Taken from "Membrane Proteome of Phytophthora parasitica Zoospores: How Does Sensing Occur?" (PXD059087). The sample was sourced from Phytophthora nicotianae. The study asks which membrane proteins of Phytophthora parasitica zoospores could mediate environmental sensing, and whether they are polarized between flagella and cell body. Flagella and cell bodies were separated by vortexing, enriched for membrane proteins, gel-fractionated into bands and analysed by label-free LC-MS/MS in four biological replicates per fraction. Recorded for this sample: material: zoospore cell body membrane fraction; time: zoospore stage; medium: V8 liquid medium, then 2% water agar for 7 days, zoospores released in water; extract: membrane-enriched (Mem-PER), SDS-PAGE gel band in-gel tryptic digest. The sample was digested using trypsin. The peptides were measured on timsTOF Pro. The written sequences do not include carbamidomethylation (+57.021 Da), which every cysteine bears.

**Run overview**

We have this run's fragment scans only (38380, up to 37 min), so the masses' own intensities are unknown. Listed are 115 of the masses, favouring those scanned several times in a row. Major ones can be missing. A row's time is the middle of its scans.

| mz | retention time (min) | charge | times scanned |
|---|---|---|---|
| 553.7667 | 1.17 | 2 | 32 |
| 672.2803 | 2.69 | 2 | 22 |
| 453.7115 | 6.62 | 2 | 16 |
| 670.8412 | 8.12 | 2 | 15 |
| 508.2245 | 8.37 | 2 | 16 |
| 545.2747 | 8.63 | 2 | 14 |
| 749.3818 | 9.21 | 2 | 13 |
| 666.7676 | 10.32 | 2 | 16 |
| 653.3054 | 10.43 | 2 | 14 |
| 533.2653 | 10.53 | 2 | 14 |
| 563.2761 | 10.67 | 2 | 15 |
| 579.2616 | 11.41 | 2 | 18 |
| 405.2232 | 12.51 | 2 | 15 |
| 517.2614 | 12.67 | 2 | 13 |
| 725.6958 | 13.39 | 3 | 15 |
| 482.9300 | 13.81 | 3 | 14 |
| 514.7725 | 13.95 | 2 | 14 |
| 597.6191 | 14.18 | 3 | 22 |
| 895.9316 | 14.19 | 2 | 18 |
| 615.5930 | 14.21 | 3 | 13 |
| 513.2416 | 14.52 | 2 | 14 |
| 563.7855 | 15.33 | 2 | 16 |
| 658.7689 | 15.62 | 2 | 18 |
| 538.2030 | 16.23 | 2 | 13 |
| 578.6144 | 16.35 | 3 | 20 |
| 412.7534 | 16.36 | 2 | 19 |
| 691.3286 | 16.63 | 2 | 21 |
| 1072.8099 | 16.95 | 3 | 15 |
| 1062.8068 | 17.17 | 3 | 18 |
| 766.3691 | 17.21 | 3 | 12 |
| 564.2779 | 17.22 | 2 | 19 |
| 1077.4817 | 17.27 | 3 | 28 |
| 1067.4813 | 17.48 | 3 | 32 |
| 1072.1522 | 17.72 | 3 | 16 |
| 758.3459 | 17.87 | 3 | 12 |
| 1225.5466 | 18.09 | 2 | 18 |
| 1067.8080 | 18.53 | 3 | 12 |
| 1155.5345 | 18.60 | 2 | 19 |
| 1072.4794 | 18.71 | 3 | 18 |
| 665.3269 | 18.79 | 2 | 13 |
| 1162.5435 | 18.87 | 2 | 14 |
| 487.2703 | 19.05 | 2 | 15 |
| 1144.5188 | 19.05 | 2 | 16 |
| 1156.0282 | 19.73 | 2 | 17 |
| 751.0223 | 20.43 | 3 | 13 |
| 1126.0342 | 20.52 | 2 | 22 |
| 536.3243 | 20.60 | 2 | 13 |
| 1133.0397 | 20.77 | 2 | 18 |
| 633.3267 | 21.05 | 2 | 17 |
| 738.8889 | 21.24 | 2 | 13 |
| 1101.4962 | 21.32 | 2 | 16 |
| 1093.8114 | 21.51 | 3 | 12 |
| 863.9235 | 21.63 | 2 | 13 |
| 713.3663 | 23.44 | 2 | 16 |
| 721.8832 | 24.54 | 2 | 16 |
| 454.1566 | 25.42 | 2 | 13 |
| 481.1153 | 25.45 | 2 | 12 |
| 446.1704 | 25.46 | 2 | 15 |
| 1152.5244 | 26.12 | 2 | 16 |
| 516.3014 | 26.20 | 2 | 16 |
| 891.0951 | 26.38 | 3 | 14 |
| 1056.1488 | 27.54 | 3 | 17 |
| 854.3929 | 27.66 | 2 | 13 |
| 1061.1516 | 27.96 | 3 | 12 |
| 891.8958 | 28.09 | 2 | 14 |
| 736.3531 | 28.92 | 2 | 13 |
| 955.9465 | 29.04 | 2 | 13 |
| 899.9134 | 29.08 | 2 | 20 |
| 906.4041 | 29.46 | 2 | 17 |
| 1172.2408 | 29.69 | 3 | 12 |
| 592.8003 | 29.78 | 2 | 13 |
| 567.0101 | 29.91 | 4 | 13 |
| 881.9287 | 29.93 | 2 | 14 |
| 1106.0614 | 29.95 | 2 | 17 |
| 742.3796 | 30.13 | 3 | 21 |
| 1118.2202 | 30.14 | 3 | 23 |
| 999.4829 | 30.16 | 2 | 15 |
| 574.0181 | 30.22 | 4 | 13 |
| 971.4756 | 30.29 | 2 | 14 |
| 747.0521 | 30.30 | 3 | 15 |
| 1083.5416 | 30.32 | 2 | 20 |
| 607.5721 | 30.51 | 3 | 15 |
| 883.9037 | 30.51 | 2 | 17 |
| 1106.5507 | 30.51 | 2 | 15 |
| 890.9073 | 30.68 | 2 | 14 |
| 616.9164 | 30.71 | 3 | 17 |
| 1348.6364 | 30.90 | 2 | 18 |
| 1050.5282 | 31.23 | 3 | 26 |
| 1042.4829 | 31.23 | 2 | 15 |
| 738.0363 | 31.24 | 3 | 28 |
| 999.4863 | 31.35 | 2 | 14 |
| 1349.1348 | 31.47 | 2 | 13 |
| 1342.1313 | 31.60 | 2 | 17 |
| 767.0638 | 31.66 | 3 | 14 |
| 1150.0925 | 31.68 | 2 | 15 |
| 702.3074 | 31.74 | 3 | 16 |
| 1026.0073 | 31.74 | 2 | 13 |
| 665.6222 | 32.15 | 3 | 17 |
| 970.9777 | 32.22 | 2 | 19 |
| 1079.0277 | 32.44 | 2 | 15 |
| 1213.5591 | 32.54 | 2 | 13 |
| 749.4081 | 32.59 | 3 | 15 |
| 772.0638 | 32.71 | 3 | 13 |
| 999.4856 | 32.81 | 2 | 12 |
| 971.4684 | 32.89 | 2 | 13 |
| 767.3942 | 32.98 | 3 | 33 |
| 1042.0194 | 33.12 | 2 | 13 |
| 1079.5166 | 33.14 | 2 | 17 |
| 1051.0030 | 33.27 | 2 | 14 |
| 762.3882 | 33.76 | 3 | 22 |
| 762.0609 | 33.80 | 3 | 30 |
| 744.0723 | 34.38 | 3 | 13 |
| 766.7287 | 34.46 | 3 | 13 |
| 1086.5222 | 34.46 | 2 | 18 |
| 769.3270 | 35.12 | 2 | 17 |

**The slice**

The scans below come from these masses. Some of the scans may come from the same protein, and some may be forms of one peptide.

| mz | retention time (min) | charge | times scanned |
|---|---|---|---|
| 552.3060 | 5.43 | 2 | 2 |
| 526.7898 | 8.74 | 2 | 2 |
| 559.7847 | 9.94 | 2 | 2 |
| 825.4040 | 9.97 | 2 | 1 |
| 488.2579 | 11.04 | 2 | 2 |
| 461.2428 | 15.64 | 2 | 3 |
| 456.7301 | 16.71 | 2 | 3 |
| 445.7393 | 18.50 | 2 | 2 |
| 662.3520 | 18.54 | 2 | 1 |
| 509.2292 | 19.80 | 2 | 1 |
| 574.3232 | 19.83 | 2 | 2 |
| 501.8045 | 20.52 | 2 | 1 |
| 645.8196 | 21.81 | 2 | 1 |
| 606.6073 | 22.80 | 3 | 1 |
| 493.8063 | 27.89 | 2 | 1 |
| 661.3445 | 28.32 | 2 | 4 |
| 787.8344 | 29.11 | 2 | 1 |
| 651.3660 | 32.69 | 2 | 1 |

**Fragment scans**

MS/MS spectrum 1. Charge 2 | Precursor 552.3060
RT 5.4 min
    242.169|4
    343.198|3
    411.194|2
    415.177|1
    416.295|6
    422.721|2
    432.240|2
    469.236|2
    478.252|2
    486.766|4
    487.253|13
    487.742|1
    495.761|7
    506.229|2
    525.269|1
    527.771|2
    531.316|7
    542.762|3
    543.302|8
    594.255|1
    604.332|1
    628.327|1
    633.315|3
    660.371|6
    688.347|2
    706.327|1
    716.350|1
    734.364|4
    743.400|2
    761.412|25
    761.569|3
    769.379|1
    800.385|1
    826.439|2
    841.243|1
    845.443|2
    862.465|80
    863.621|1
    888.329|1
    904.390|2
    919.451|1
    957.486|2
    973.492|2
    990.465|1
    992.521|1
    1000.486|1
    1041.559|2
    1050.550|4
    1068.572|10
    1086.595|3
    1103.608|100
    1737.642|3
Peak labels: y3 at 416.295; y4 at 531.316; y5 at 660.371; y6 at 761.412; y7 at 862.465; y8^2 at 495.761; b3 at 343.198; b8 at 957.486; y6-H2O at 743.400; y7-NH3 at 845.443; y7-H2O^2 at 422.721; y8-NH3 at 973.492; y8-H2O^2 at 486.766; y8-NH3^2 at 487.253; parent-H2O^2 at 543.302
Proposed peptides:
1) LQTTEDLRK, probability 99%

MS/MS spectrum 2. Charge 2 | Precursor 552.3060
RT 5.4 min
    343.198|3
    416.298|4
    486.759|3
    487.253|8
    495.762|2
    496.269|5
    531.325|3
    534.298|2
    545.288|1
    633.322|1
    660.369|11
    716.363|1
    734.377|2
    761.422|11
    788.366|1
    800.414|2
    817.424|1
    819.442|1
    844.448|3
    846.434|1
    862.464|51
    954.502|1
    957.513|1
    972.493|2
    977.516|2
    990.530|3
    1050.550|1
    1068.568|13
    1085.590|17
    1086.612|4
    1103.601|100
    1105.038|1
Same precursor as scan 1 and at about the same time. The peaks in common include scan 1's b3, y3, y4, y5, y6, y7 and y8^2.
Peak labels: y3 at 416.298; y4 at 531.325; y5 at 660.369; y6 at 761.422; y7 at 862.464; y8 at 990.530; y8^2 at 495.762; b3 at 343.198; y7-H2O at 844.448; y8-H2O^2 at 486.759; y8-NH3^2 at 487.253; parent at 1103.601
Proposed peptides:
1) LQTTEDLRK, probability 99%

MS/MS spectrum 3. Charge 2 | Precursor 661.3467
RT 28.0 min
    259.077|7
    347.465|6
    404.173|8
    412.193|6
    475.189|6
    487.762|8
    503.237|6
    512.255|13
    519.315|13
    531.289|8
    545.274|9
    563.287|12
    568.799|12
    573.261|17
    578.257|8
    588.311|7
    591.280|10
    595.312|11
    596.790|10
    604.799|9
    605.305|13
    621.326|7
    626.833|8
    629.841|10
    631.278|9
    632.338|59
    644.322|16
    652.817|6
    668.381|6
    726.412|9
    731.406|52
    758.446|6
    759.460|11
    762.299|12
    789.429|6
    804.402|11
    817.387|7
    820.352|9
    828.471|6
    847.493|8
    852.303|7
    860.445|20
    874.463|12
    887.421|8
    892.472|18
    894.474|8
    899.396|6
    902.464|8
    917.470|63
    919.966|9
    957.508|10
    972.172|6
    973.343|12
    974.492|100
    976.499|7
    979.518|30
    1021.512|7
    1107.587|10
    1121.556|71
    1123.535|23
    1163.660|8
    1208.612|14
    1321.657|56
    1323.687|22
Peak labels: y4 at 531.289; y5 at 632.338; y6 at 731.406; y7 at 860.445; y8 at 917.470; y9 at 974.492; y10 at 1121.556; y11^2 at 604.799; b6 at 591.280; a6 at 563.287
Proposed peptides:
1) LSFGGEVTENLR, probability 99%

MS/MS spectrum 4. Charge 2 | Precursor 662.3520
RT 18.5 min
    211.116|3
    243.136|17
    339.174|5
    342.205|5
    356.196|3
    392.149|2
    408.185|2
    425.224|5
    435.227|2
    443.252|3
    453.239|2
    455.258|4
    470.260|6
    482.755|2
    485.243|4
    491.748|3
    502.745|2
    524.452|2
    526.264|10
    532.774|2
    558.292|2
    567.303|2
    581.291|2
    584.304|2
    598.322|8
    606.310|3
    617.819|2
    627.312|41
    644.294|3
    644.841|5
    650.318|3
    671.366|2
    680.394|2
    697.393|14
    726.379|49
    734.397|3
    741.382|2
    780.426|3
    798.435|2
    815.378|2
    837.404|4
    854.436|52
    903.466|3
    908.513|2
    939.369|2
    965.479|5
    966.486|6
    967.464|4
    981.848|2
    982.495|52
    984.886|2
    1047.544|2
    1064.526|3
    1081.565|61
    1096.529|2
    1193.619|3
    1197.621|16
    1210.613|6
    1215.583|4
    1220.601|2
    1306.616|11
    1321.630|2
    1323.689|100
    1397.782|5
Peak labels: y4 at 526.264; y5 at 627.312; y6 at 726.379; y7 at 854.436; y8 at 982.495; y8^2 at 491.748; y9 at 1081.565; y10 at 1210.613; b2 at 243.136; b3 at 342.205; b4 at 470.260; b5 at 598.322; b6 at 697.393; b7 at 798.435; y3-NH3 at 408.185; y7-NH3 at 837.404; y8-NH3 at 965.479; y8-H2O^2 at 482.755; y9-NH3 at 1064.526; y9-NH3^2 at 532.774; b4-NH3 at 453.239; b5-NH3 at 581.291; b7-H2O at 780.426; parent at 1323.689; internal VQQ at 356.196
Proposed peptides:
1) IEVQQVTTSYR, probability 99%

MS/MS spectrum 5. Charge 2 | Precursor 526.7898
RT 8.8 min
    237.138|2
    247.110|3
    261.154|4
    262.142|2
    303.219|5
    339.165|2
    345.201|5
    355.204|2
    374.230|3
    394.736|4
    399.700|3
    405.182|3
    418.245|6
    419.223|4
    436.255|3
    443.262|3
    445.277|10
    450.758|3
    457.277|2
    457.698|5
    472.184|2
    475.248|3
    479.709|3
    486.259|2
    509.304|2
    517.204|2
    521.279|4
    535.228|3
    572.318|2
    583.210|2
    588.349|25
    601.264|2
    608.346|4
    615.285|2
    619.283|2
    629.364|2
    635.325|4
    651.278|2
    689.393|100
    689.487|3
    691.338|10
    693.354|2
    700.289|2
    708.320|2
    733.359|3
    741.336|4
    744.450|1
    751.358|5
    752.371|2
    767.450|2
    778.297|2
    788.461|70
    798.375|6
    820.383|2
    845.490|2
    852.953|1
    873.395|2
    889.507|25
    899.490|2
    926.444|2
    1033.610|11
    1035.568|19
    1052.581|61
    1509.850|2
Peak labels: y2 at 303.219; y3 at 418.245; y5 at 588.349; y6 at 689.393; y6^2 at 345.201; y7 at 788.461; y7^2 at 394.736; y8 at 889.507; y8-H2O^2 at 436.255; b2-H2O at 247.110; parent at 1052.581
Proposed peptides:
1) YTVTAVDKR, probability 99%

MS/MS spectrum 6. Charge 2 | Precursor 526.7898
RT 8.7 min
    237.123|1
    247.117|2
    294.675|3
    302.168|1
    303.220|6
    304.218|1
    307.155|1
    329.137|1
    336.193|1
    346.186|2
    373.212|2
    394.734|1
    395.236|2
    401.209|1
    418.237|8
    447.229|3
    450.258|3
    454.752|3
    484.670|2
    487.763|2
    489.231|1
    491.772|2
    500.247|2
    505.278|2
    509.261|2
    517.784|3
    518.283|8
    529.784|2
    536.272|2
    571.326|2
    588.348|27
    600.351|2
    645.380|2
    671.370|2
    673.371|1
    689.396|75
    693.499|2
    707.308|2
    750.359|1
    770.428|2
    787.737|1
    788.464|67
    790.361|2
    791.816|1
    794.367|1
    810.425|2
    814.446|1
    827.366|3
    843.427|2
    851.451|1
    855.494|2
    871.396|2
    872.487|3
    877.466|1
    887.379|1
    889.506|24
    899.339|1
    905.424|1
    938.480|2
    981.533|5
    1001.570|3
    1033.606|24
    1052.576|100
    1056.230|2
The same precursor as scan 5 and at about the same time. Shared peaks include scan 5's y3, y5, y6, y7, y7^2 and y8.
Peak labels: y3 at 418.237; y5 at 588.348; y5^2 at 294.675; y6 at 689.396; y7 at 788.464; y7^2 at 394.734; y8 at 889.506; b5 at 536.272; b7 at 750.359; y3-NH3 at 401.209; y5-NH3 at 571.326; y8-NH3 at 872.487; b4-H2O at 447.229; a2 at 237.123; a3 at 336.193; parent-H2O^2 at 517.784; parent-NH3^2 at 518.283; parent at 1052.576; internal TVT at 302.168
Proposed peptides:
1) YTVTAVDKR, probability 99%

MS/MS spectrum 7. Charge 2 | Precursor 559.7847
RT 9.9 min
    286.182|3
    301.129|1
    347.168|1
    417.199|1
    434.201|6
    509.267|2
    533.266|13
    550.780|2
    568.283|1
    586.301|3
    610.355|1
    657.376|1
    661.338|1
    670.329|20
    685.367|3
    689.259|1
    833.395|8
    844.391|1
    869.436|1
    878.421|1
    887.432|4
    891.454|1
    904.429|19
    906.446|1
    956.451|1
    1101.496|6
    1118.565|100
Peak labels: y3 at 347.168; y4 at 434.201; y5 at 533.266; y6 at 670.329; y7 at 833.395; y7^2 at 417.199; y8 at 904.429; y9^2 at 509.267; b5 at 586.301; b6 at 685.367; b8 at 887.432; b5-H2O at 568.283; a6 at 657.376; parent-H2O^2 at 550.780; parent at 1118.565; internal YH at 301.129
Proposed peptides:
1) TLAYHVSN[+0.9840]GR, probability 98%

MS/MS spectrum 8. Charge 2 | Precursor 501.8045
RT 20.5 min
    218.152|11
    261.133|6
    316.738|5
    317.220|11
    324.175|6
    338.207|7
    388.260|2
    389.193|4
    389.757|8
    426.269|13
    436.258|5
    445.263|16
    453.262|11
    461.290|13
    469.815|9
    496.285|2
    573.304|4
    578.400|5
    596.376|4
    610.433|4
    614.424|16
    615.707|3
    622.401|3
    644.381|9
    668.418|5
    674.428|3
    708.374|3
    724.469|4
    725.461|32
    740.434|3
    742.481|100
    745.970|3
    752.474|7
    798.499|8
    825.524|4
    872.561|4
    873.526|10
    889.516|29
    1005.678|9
Peak labels: y2 at 218.152; y3 at 317.220; y4 at 388.260; y6 at 614.424; y7 at 742.481; y8 at 889.516; y8^2 at 445.263; b3 at 389.193; y7-NH3 at 725.461; y8-CH4SO at 825.524; internal QIIA at 426.269
Proposed peptides:
1) LM[+15.9949]QIIAVAK, probability 99%

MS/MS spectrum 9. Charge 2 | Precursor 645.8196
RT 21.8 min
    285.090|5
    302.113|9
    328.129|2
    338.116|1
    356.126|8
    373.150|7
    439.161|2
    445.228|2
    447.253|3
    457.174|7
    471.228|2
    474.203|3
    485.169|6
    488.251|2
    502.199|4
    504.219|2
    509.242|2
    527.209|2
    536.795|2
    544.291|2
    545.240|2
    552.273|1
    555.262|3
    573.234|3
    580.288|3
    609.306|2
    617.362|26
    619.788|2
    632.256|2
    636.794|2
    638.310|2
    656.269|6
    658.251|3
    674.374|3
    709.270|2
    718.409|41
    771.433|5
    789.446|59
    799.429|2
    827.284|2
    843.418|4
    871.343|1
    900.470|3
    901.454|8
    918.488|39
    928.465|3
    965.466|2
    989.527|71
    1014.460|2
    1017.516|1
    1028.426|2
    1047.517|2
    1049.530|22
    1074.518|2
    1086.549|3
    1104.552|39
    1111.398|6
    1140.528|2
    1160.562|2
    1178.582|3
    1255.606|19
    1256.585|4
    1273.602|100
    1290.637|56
Peak labels: y4 at 447.253; y6 at 617.362; y7 at 718.409; y8 at 789.446; y9 at 918.488; y10 at 989.527; y11 at 1104.552; b2 at 302.113; b3 at 373.150; b5 at 573.234; y8-H2O at 771.433; y9-H2O at 900.470; y9-NH3 at 901.454; y11-H2O at 1086.549; b6-H2O at 656.269; b10-NH3 at 1028.426; parent at 1290.637
Proposed peptides:
1) WDAEATGLNSVK, probability 99%

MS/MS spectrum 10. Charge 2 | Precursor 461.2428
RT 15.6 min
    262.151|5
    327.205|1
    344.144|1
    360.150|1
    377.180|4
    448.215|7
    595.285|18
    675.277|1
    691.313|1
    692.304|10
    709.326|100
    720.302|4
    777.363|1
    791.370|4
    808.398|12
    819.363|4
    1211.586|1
Peak labels: y2 at 262.151; y3 at 377.180; y4 at 448.215; y5 at 595.285; y6 at 709.326; y7 at 808.398; b3 at 327.205; y3-NH3 at 360.150; y6-H2O at 691.313; y6-NH3 at 692.304; y7-NH3 at 791.370
Proposed peptides:
1) LVNFADSR, probability 99%

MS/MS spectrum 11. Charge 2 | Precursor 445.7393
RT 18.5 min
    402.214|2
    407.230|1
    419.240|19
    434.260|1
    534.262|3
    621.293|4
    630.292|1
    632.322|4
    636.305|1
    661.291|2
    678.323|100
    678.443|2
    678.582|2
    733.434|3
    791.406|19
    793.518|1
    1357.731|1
Peak labels: y3 at 419.240; y4 at 534.262; y5 at 621.293; y6 at 678.323; y7 at 791.406; y3-NH3 at 402.214; y6-NH3 at 661.291
Proposed peptides:
1) VIGSDPFR, probability 99%

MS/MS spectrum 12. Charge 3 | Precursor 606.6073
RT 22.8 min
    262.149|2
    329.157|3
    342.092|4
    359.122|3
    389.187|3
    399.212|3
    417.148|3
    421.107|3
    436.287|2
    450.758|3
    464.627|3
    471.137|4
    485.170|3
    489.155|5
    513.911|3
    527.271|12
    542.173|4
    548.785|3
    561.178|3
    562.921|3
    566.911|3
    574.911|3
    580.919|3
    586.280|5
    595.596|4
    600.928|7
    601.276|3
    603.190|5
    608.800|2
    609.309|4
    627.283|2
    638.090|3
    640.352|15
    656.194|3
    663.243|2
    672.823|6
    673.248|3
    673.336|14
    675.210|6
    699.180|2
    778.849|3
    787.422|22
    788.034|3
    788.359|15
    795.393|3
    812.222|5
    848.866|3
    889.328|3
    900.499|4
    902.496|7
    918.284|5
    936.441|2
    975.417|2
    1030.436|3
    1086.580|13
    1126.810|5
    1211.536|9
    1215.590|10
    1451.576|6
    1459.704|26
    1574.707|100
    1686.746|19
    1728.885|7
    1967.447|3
Peak labels: y2 at 262.149; y3 at 399.212; y4 at 527.271; y5 at 640.352; y6 at 787.422; y7 at 900.499; y7^2 at 450.758; y9 at 1086.580; y10 at 1215.590; y11^2 at 672.823; y12 at 1459.704; y13 at 1574.707; b3 at 359.122; b5 at 603.190; b8 at 918.284; y13-H2O^2 at 778.849; b3-NH3 at 342.092; parent-NH3^3 at 600.928
Proposed peptides:
1) DQDDEEDAIFIQHSR, probability 99%

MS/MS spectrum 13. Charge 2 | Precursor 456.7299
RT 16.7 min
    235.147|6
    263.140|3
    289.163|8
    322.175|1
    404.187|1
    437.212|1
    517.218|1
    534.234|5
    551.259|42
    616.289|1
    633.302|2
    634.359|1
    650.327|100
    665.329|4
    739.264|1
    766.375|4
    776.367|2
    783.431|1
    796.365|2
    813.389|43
Peak labels: y2 at 289.163; y3 at 404.187; y4 at 551.259; y5 at 650.327; y6 at 813.389; b2 at 263.140; y4-NH3 at 534.234; y5-NH3 at 633.302; y6-NH3 at 796.365; a2 at 235.147
Proposed peptides:
1) VYVFDNR, probability 99%

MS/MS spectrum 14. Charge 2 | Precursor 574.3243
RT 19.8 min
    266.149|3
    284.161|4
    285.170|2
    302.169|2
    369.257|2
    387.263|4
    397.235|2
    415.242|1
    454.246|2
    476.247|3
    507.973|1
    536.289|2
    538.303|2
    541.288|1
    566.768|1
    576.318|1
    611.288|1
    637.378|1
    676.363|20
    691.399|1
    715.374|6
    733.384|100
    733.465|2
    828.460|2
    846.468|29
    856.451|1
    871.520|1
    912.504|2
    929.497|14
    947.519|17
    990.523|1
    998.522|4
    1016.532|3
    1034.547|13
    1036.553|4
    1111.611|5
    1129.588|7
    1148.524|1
Peak labels: y4 at 476.247; y6 at 676.363; y7 at 733.384; y8 at 846.468; y9 at 947.519; y10 at 1034.547; b3 at 302.169; y7-H2O at 715.374; y8-H2O at 828.460; y9-H2O at 929.497; y10-H2O at 1016.532; b3-H2O at 284.161
Proposed peptides:
1) LSTIGTVDVSR, probability 99%

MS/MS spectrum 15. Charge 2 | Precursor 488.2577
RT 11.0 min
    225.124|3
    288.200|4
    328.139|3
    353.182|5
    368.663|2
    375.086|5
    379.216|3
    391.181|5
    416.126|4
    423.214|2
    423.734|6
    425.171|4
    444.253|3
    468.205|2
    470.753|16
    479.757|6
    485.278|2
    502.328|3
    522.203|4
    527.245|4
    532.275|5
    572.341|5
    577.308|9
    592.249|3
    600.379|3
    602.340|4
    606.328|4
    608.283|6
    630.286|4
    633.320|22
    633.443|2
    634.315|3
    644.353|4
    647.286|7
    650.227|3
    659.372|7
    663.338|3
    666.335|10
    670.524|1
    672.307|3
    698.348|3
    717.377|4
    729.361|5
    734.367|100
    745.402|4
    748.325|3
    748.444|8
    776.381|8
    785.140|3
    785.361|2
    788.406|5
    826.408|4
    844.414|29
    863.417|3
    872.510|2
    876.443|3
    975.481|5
Against scan 1, this peptide measures about 128.10 Da lighter. Shifted by that mass: scan 1's y3 to 288.200 (y2 here), y5 to 532.275 (y4 here), y6 to 633.320 (y5 here), y7 to 734.367 (y6 here).
Peak labels: y2 at 288.200; y4 at 532.275; y5 at 633.320; y6 at 734.367; b4 at 444.253; y7-H2O at 844.414; b2-NH3 at 225.124
Proposed peptides:
1) LQTTEDLR, probability 55%

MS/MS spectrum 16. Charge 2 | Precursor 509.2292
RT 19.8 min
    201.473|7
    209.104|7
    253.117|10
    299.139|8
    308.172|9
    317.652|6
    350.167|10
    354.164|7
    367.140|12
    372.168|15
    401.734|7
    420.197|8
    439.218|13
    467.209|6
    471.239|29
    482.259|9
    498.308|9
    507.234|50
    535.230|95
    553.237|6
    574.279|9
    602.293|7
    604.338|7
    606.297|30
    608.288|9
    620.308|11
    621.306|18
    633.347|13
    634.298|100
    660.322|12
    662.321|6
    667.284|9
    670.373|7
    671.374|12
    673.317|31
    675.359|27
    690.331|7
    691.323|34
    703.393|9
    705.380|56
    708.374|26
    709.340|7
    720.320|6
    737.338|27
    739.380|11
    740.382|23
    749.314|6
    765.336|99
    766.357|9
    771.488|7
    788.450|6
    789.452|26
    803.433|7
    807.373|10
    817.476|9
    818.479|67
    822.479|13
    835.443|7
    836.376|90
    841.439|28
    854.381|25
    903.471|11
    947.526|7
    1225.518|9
Peak labels: y2 at 253.117; y6 at 691.323; y7 at 854.381; b4 at 535.230; b5 at 634.298; b5^2 at 317.652; b6 at 765.336; b7 at 836.376; a2 at 299.139; a4 at 507.234; a6 at 737.338; internal AHV at 308.172; internal YAH at 372.168
Proposed peptides:
1) YYAHVMAY, probability 99%

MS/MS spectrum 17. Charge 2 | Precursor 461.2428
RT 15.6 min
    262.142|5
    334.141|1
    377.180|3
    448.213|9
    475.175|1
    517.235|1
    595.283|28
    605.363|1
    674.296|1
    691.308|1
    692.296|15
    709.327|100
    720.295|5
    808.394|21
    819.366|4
Same precursor as scan 10 and at about the same time. The peaks in common include scan 10's y3, y4, y5, y6 and y7.
Peak labels: y3 at 377.180; y4 at 448.213; y5 at 595.283; y6 at 709.327; y7 at 808.394; y6-H2O at 691.308; y6-NH3 at 692.296; internal FAD at 334.141
Proposed peptides:
1) LVNFADSR, probability 99%

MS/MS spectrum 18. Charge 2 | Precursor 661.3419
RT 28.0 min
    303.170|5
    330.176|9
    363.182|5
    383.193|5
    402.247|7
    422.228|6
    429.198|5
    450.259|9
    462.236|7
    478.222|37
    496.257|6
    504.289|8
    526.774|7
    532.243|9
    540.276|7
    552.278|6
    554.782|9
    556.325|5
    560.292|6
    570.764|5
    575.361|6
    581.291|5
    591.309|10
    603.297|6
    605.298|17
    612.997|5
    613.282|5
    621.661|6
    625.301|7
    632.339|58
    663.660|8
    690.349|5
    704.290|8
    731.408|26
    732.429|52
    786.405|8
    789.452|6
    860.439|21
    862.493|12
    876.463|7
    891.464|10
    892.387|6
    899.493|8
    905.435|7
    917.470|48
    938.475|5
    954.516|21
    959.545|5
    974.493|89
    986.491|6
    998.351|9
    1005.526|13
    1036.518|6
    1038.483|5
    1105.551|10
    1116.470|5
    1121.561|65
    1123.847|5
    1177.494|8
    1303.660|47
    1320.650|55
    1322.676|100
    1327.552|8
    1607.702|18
Same precursor as scan 3 and at about the same time. Shared peaks include scan 3's y5, y6, y8, y9 and y10.
Peak labels: y3 at 402.247; y5 at 632.339; y6 at 731.408; y8 at 917.470; y9 at 974.493; y10 at 1121.561; b5 at 462.236; b7 at 690.349; y10-H2O^2 at 552.278
Proposed peptides:
1) LSFGGEVTENLR, probability 99%

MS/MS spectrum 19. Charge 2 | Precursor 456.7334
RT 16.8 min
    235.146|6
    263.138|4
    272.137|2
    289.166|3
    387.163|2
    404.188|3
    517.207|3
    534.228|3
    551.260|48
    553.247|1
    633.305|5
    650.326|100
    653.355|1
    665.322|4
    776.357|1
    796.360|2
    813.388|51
Same precursor as scan 13 and at about the same time. Recurring here: that scan's b2, y2, y3, y4, y5 and y6.
Peak labels: y2 at 289.166; y3 at 404.188; y4 at 551.260; y5 at 650.326; y6 at 813.388; b2 at 263.138; y2-NH3 at 272.137; y3-NH3 at 387.163; y4-NH3 at 534.228; y5-NH3 at 633.305; y6-NH3 at 796.360; a2 at 235.146
Proposed peptides:
1) VYVFDNR, probability 99%

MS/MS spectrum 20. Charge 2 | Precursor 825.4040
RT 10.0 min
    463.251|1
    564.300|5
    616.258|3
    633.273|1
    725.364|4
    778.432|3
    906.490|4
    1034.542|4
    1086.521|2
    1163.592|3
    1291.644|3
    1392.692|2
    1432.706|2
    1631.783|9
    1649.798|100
Peak labels: y5 at 463.251; y6 at 564.300; y8 at 778.432; y9 at 906.490; y10 at 1034.542; y11 at 1163.592; y12 at 1291.644; y13 at 1392.692; y14^2 at 725.364; b6 at 616.258; parent at 1649.798
Proposed peptides:
1) AEGTQEQQTITTSAGK, probability 99%

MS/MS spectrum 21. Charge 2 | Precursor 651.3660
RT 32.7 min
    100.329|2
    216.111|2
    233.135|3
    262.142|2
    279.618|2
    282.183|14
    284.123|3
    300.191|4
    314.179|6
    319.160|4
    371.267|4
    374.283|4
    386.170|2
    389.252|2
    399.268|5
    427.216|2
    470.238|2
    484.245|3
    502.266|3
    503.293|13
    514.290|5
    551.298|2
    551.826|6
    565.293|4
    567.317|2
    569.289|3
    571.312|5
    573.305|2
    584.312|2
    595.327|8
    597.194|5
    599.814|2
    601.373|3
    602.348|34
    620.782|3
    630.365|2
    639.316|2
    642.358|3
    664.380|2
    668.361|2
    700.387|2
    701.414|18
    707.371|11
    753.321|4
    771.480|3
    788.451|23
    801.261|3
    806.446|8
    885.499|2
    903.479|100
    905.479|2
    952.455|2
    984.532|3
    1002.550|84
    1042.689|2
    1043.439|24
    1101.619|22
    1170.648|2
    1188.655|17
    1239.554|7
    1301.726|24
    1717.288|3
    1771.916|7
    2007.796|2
Peak labels: y2 at 262.142; y3 at 319.160; y6 at 602.348; y7 at 701.414; y8 at 788.451; y9 at 903.479; y10 at 1002.550; y11 at 1101.619; y12 at 1188.655; b3 at 300.191; b4 at 399.268; b5 at 514.290; b7 at 700.387; y10-H2O at 984.532; y12-H2O at 1170.648; b3-H2O at 282.183; a4 at 371.267; parent-H2O^2 at 642.358; parent at 1301.726
Proposed peptides:
1) LSVVDSVVALGDK, probability 99%

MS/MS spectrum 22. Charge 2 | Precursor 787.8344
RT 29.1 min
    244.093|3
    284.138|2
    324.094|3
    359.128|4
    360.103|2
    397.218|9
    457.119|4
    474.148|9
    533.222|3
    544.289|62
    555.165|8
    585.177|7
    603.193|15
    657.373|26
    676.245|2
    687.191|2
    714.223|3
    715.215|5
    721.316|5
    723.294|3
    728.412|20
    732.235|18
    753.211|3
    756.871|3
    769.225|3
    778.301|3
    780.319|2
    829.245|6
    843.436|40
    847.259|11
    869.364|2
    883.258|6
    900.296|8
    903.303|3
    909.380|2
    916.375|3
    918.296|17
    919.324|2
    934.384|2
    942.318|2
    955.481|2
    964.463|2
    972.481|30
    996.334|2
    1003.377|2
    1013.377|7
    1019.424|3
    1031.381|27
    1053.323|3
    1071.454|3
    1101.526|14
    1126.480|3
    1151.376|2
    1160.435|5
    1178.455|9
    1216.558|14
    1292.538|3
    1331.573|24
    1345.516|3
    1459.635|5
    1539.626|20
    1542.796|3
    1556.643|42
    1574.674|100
Relative to scan 12, this peptide measures about 243.15 Da lighter. Shared peaks include scan 12's b5 and b8. Moved by the same mass: scan 12's y6 to 544.289 (y4 here), y9 to 843.436 (y7 here), y12 to 1216.558 (y10 here), y13 to 1331.573 (y11 here).
Peak labels: y2 at 284.138; y3 at 397.218; y4 at 544.289; y5 at 657.373; y6 at 728.412; y7 at 843.436; y8 at 972.481; y9 at 1101.526; y10 at 1216.558; y11 at 1331.573; y12 at 1459.635; b2 at 244.093; b4 at 474.148; b5 at 603.193; b6 at 732.235; b7 at 847.259; b8 at 918.296; b9 at 1031.381; b10 at 1178.455; y12-H2O^2 at 721.316; b4-NH3 at 457.119; b5-H2O at 585.177; b6-H2O at 714.223; b6-NH3 at 715.215; b7-H2O at 829.245; b8-H2O at 900.296; b9-H2O at 1013.377; b10-H2O at 1160.435; parent at 1574.674; internal DDE at 360.103
Proposed peptides:
1) DQDDEEDAIFIQH, probability 99%

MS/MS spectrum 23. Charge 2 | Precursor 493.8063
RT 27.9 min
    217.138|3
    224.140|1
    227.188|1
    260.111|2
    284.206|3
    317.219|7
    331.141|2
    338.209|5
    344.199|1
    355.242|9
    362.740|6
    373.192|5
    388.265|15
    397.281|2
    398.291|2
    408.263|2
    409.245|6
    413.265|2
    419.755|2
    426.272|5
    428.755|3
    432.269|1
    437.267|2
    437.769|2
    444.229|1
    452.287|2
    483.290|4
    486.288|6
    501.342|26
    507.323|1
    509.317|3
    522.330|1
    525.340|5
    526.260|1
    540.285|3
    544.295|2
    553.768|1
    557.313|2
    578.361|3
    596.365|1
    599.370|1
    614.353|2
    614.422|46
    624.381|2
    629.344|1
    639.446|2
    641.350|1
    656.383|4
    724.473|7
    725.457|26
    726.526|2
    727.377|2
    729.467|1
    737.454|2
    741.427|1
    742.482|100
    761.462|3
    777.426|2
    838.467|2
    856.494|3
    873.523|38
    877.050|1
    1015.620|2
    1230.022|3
Relative to scan 8, this peptide measures about 16.00 Da lighter. Recurring here: that scan's y3, y6 and y7. Moved by the same mass, divided by the ion's charge: scan 8's b3 to 373.192, y8 to 873.523, y8^2 to 437.267.
Peak labels: y3 at 317.219; y5 at 501.342; y6 at 614.422; y7 at 742.482; y8 at 873.523; y8^2 at 437.267; b3 at 373.192; b5 at 599.370; y7-NH3 at 725.457; y8-NH3 at 856.494; y8-NH3^2 at 428.755; a2 at 217.138; internal IIAV at 397.281; internal QIIA at 426.272
Proposed peptides:
1) LMQIIAVAK, probability 99%

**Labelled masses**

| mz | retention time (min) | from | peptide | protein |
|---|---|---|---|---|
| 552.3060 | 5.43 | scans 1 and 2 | LQTTEDLRK | Twitchin (A0A0W8D3X8) |
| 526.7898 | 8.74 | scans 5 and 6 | YTVTAVDKR | Twitchin (A0A0W8D3X8) |
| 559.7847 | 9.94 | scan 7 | TLAYHVSN[+0.9840]GR | Twitchin (A0A0W8D3X8) |
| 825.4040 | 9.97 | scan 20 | AEGTQEQQTITTSAGK | Twitchin (A0A0W8D3X8) |
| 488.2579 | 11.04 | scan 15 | LQTTEDLR (uncertain) | Twitchin (A0A0W8D3X8), if the peptide is right |
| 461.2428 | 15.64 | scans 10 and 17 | LVNFADSR | Twitchin (A0A0W8D3X8) |
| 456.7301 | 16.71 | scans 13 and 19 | VYVFDNR | Twitchin (A0A0W8D3X8) |
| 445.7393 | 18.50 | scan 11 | VIGSDPFR | Twitchin (A0A0W8D3X8) |
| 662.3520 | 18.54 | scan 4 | IEVQQVTTSYR | Twitchin (A0A0W8D3X8) |
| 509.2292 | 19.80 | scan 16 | YYAHVMAY | Twitchin (A0A0W8D3X8) |
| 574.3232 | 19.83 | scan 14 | LSTIGTVDVSR | Twitchin (A0A0W8D3X8) |
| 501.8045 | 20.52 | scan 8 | LM[+15.9949]QIIAVAK | Twitchin (A0A0W8D3X8) |
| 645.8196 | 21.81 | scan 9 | WDAEATGLNSVK | Twitchin (A0A0W8D3X8) |
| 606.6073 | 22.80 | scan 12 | DQDDEEDAIFIQHSR | Twitchin (A0A0W8D3X8) |
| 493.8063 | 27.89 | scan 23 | LMQIIAVAK | Twitchin (A0A0W8D3X8) |
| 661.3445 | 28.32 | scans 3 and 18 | LSFGGEVTENLR | Twitchin (A0A0W8D3X8) |
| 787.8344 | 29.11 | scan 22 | DQDDEEDAIFIQH | Twitchin (A0A0W8D3X8) |
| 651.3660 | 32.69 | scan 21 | LSVVDSVVALGDK | Twitchin (A0A0W8D3X8) |

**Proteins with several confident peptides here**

- Scans 1, 2, 3, 4, 5, 6, 7, 8, 9, 10, 11, 12, 13, 14, 16, 17, 18, 19, 20, 21, 22 and 23: 16 peptides of Twitchin (AM587_10015214, A0A0W8D3X8). These scans cover residues 1191-1205, 1262-1274, 1376-1384, 1438-1453, 1473-1481, 1496-1505, 1770-1780, 1996-2003, 2015-2022, 2082-2097, 2105-2112, 2120-2143 and 2149-2159 of its 7384 residues. Scan 15 may belong here too.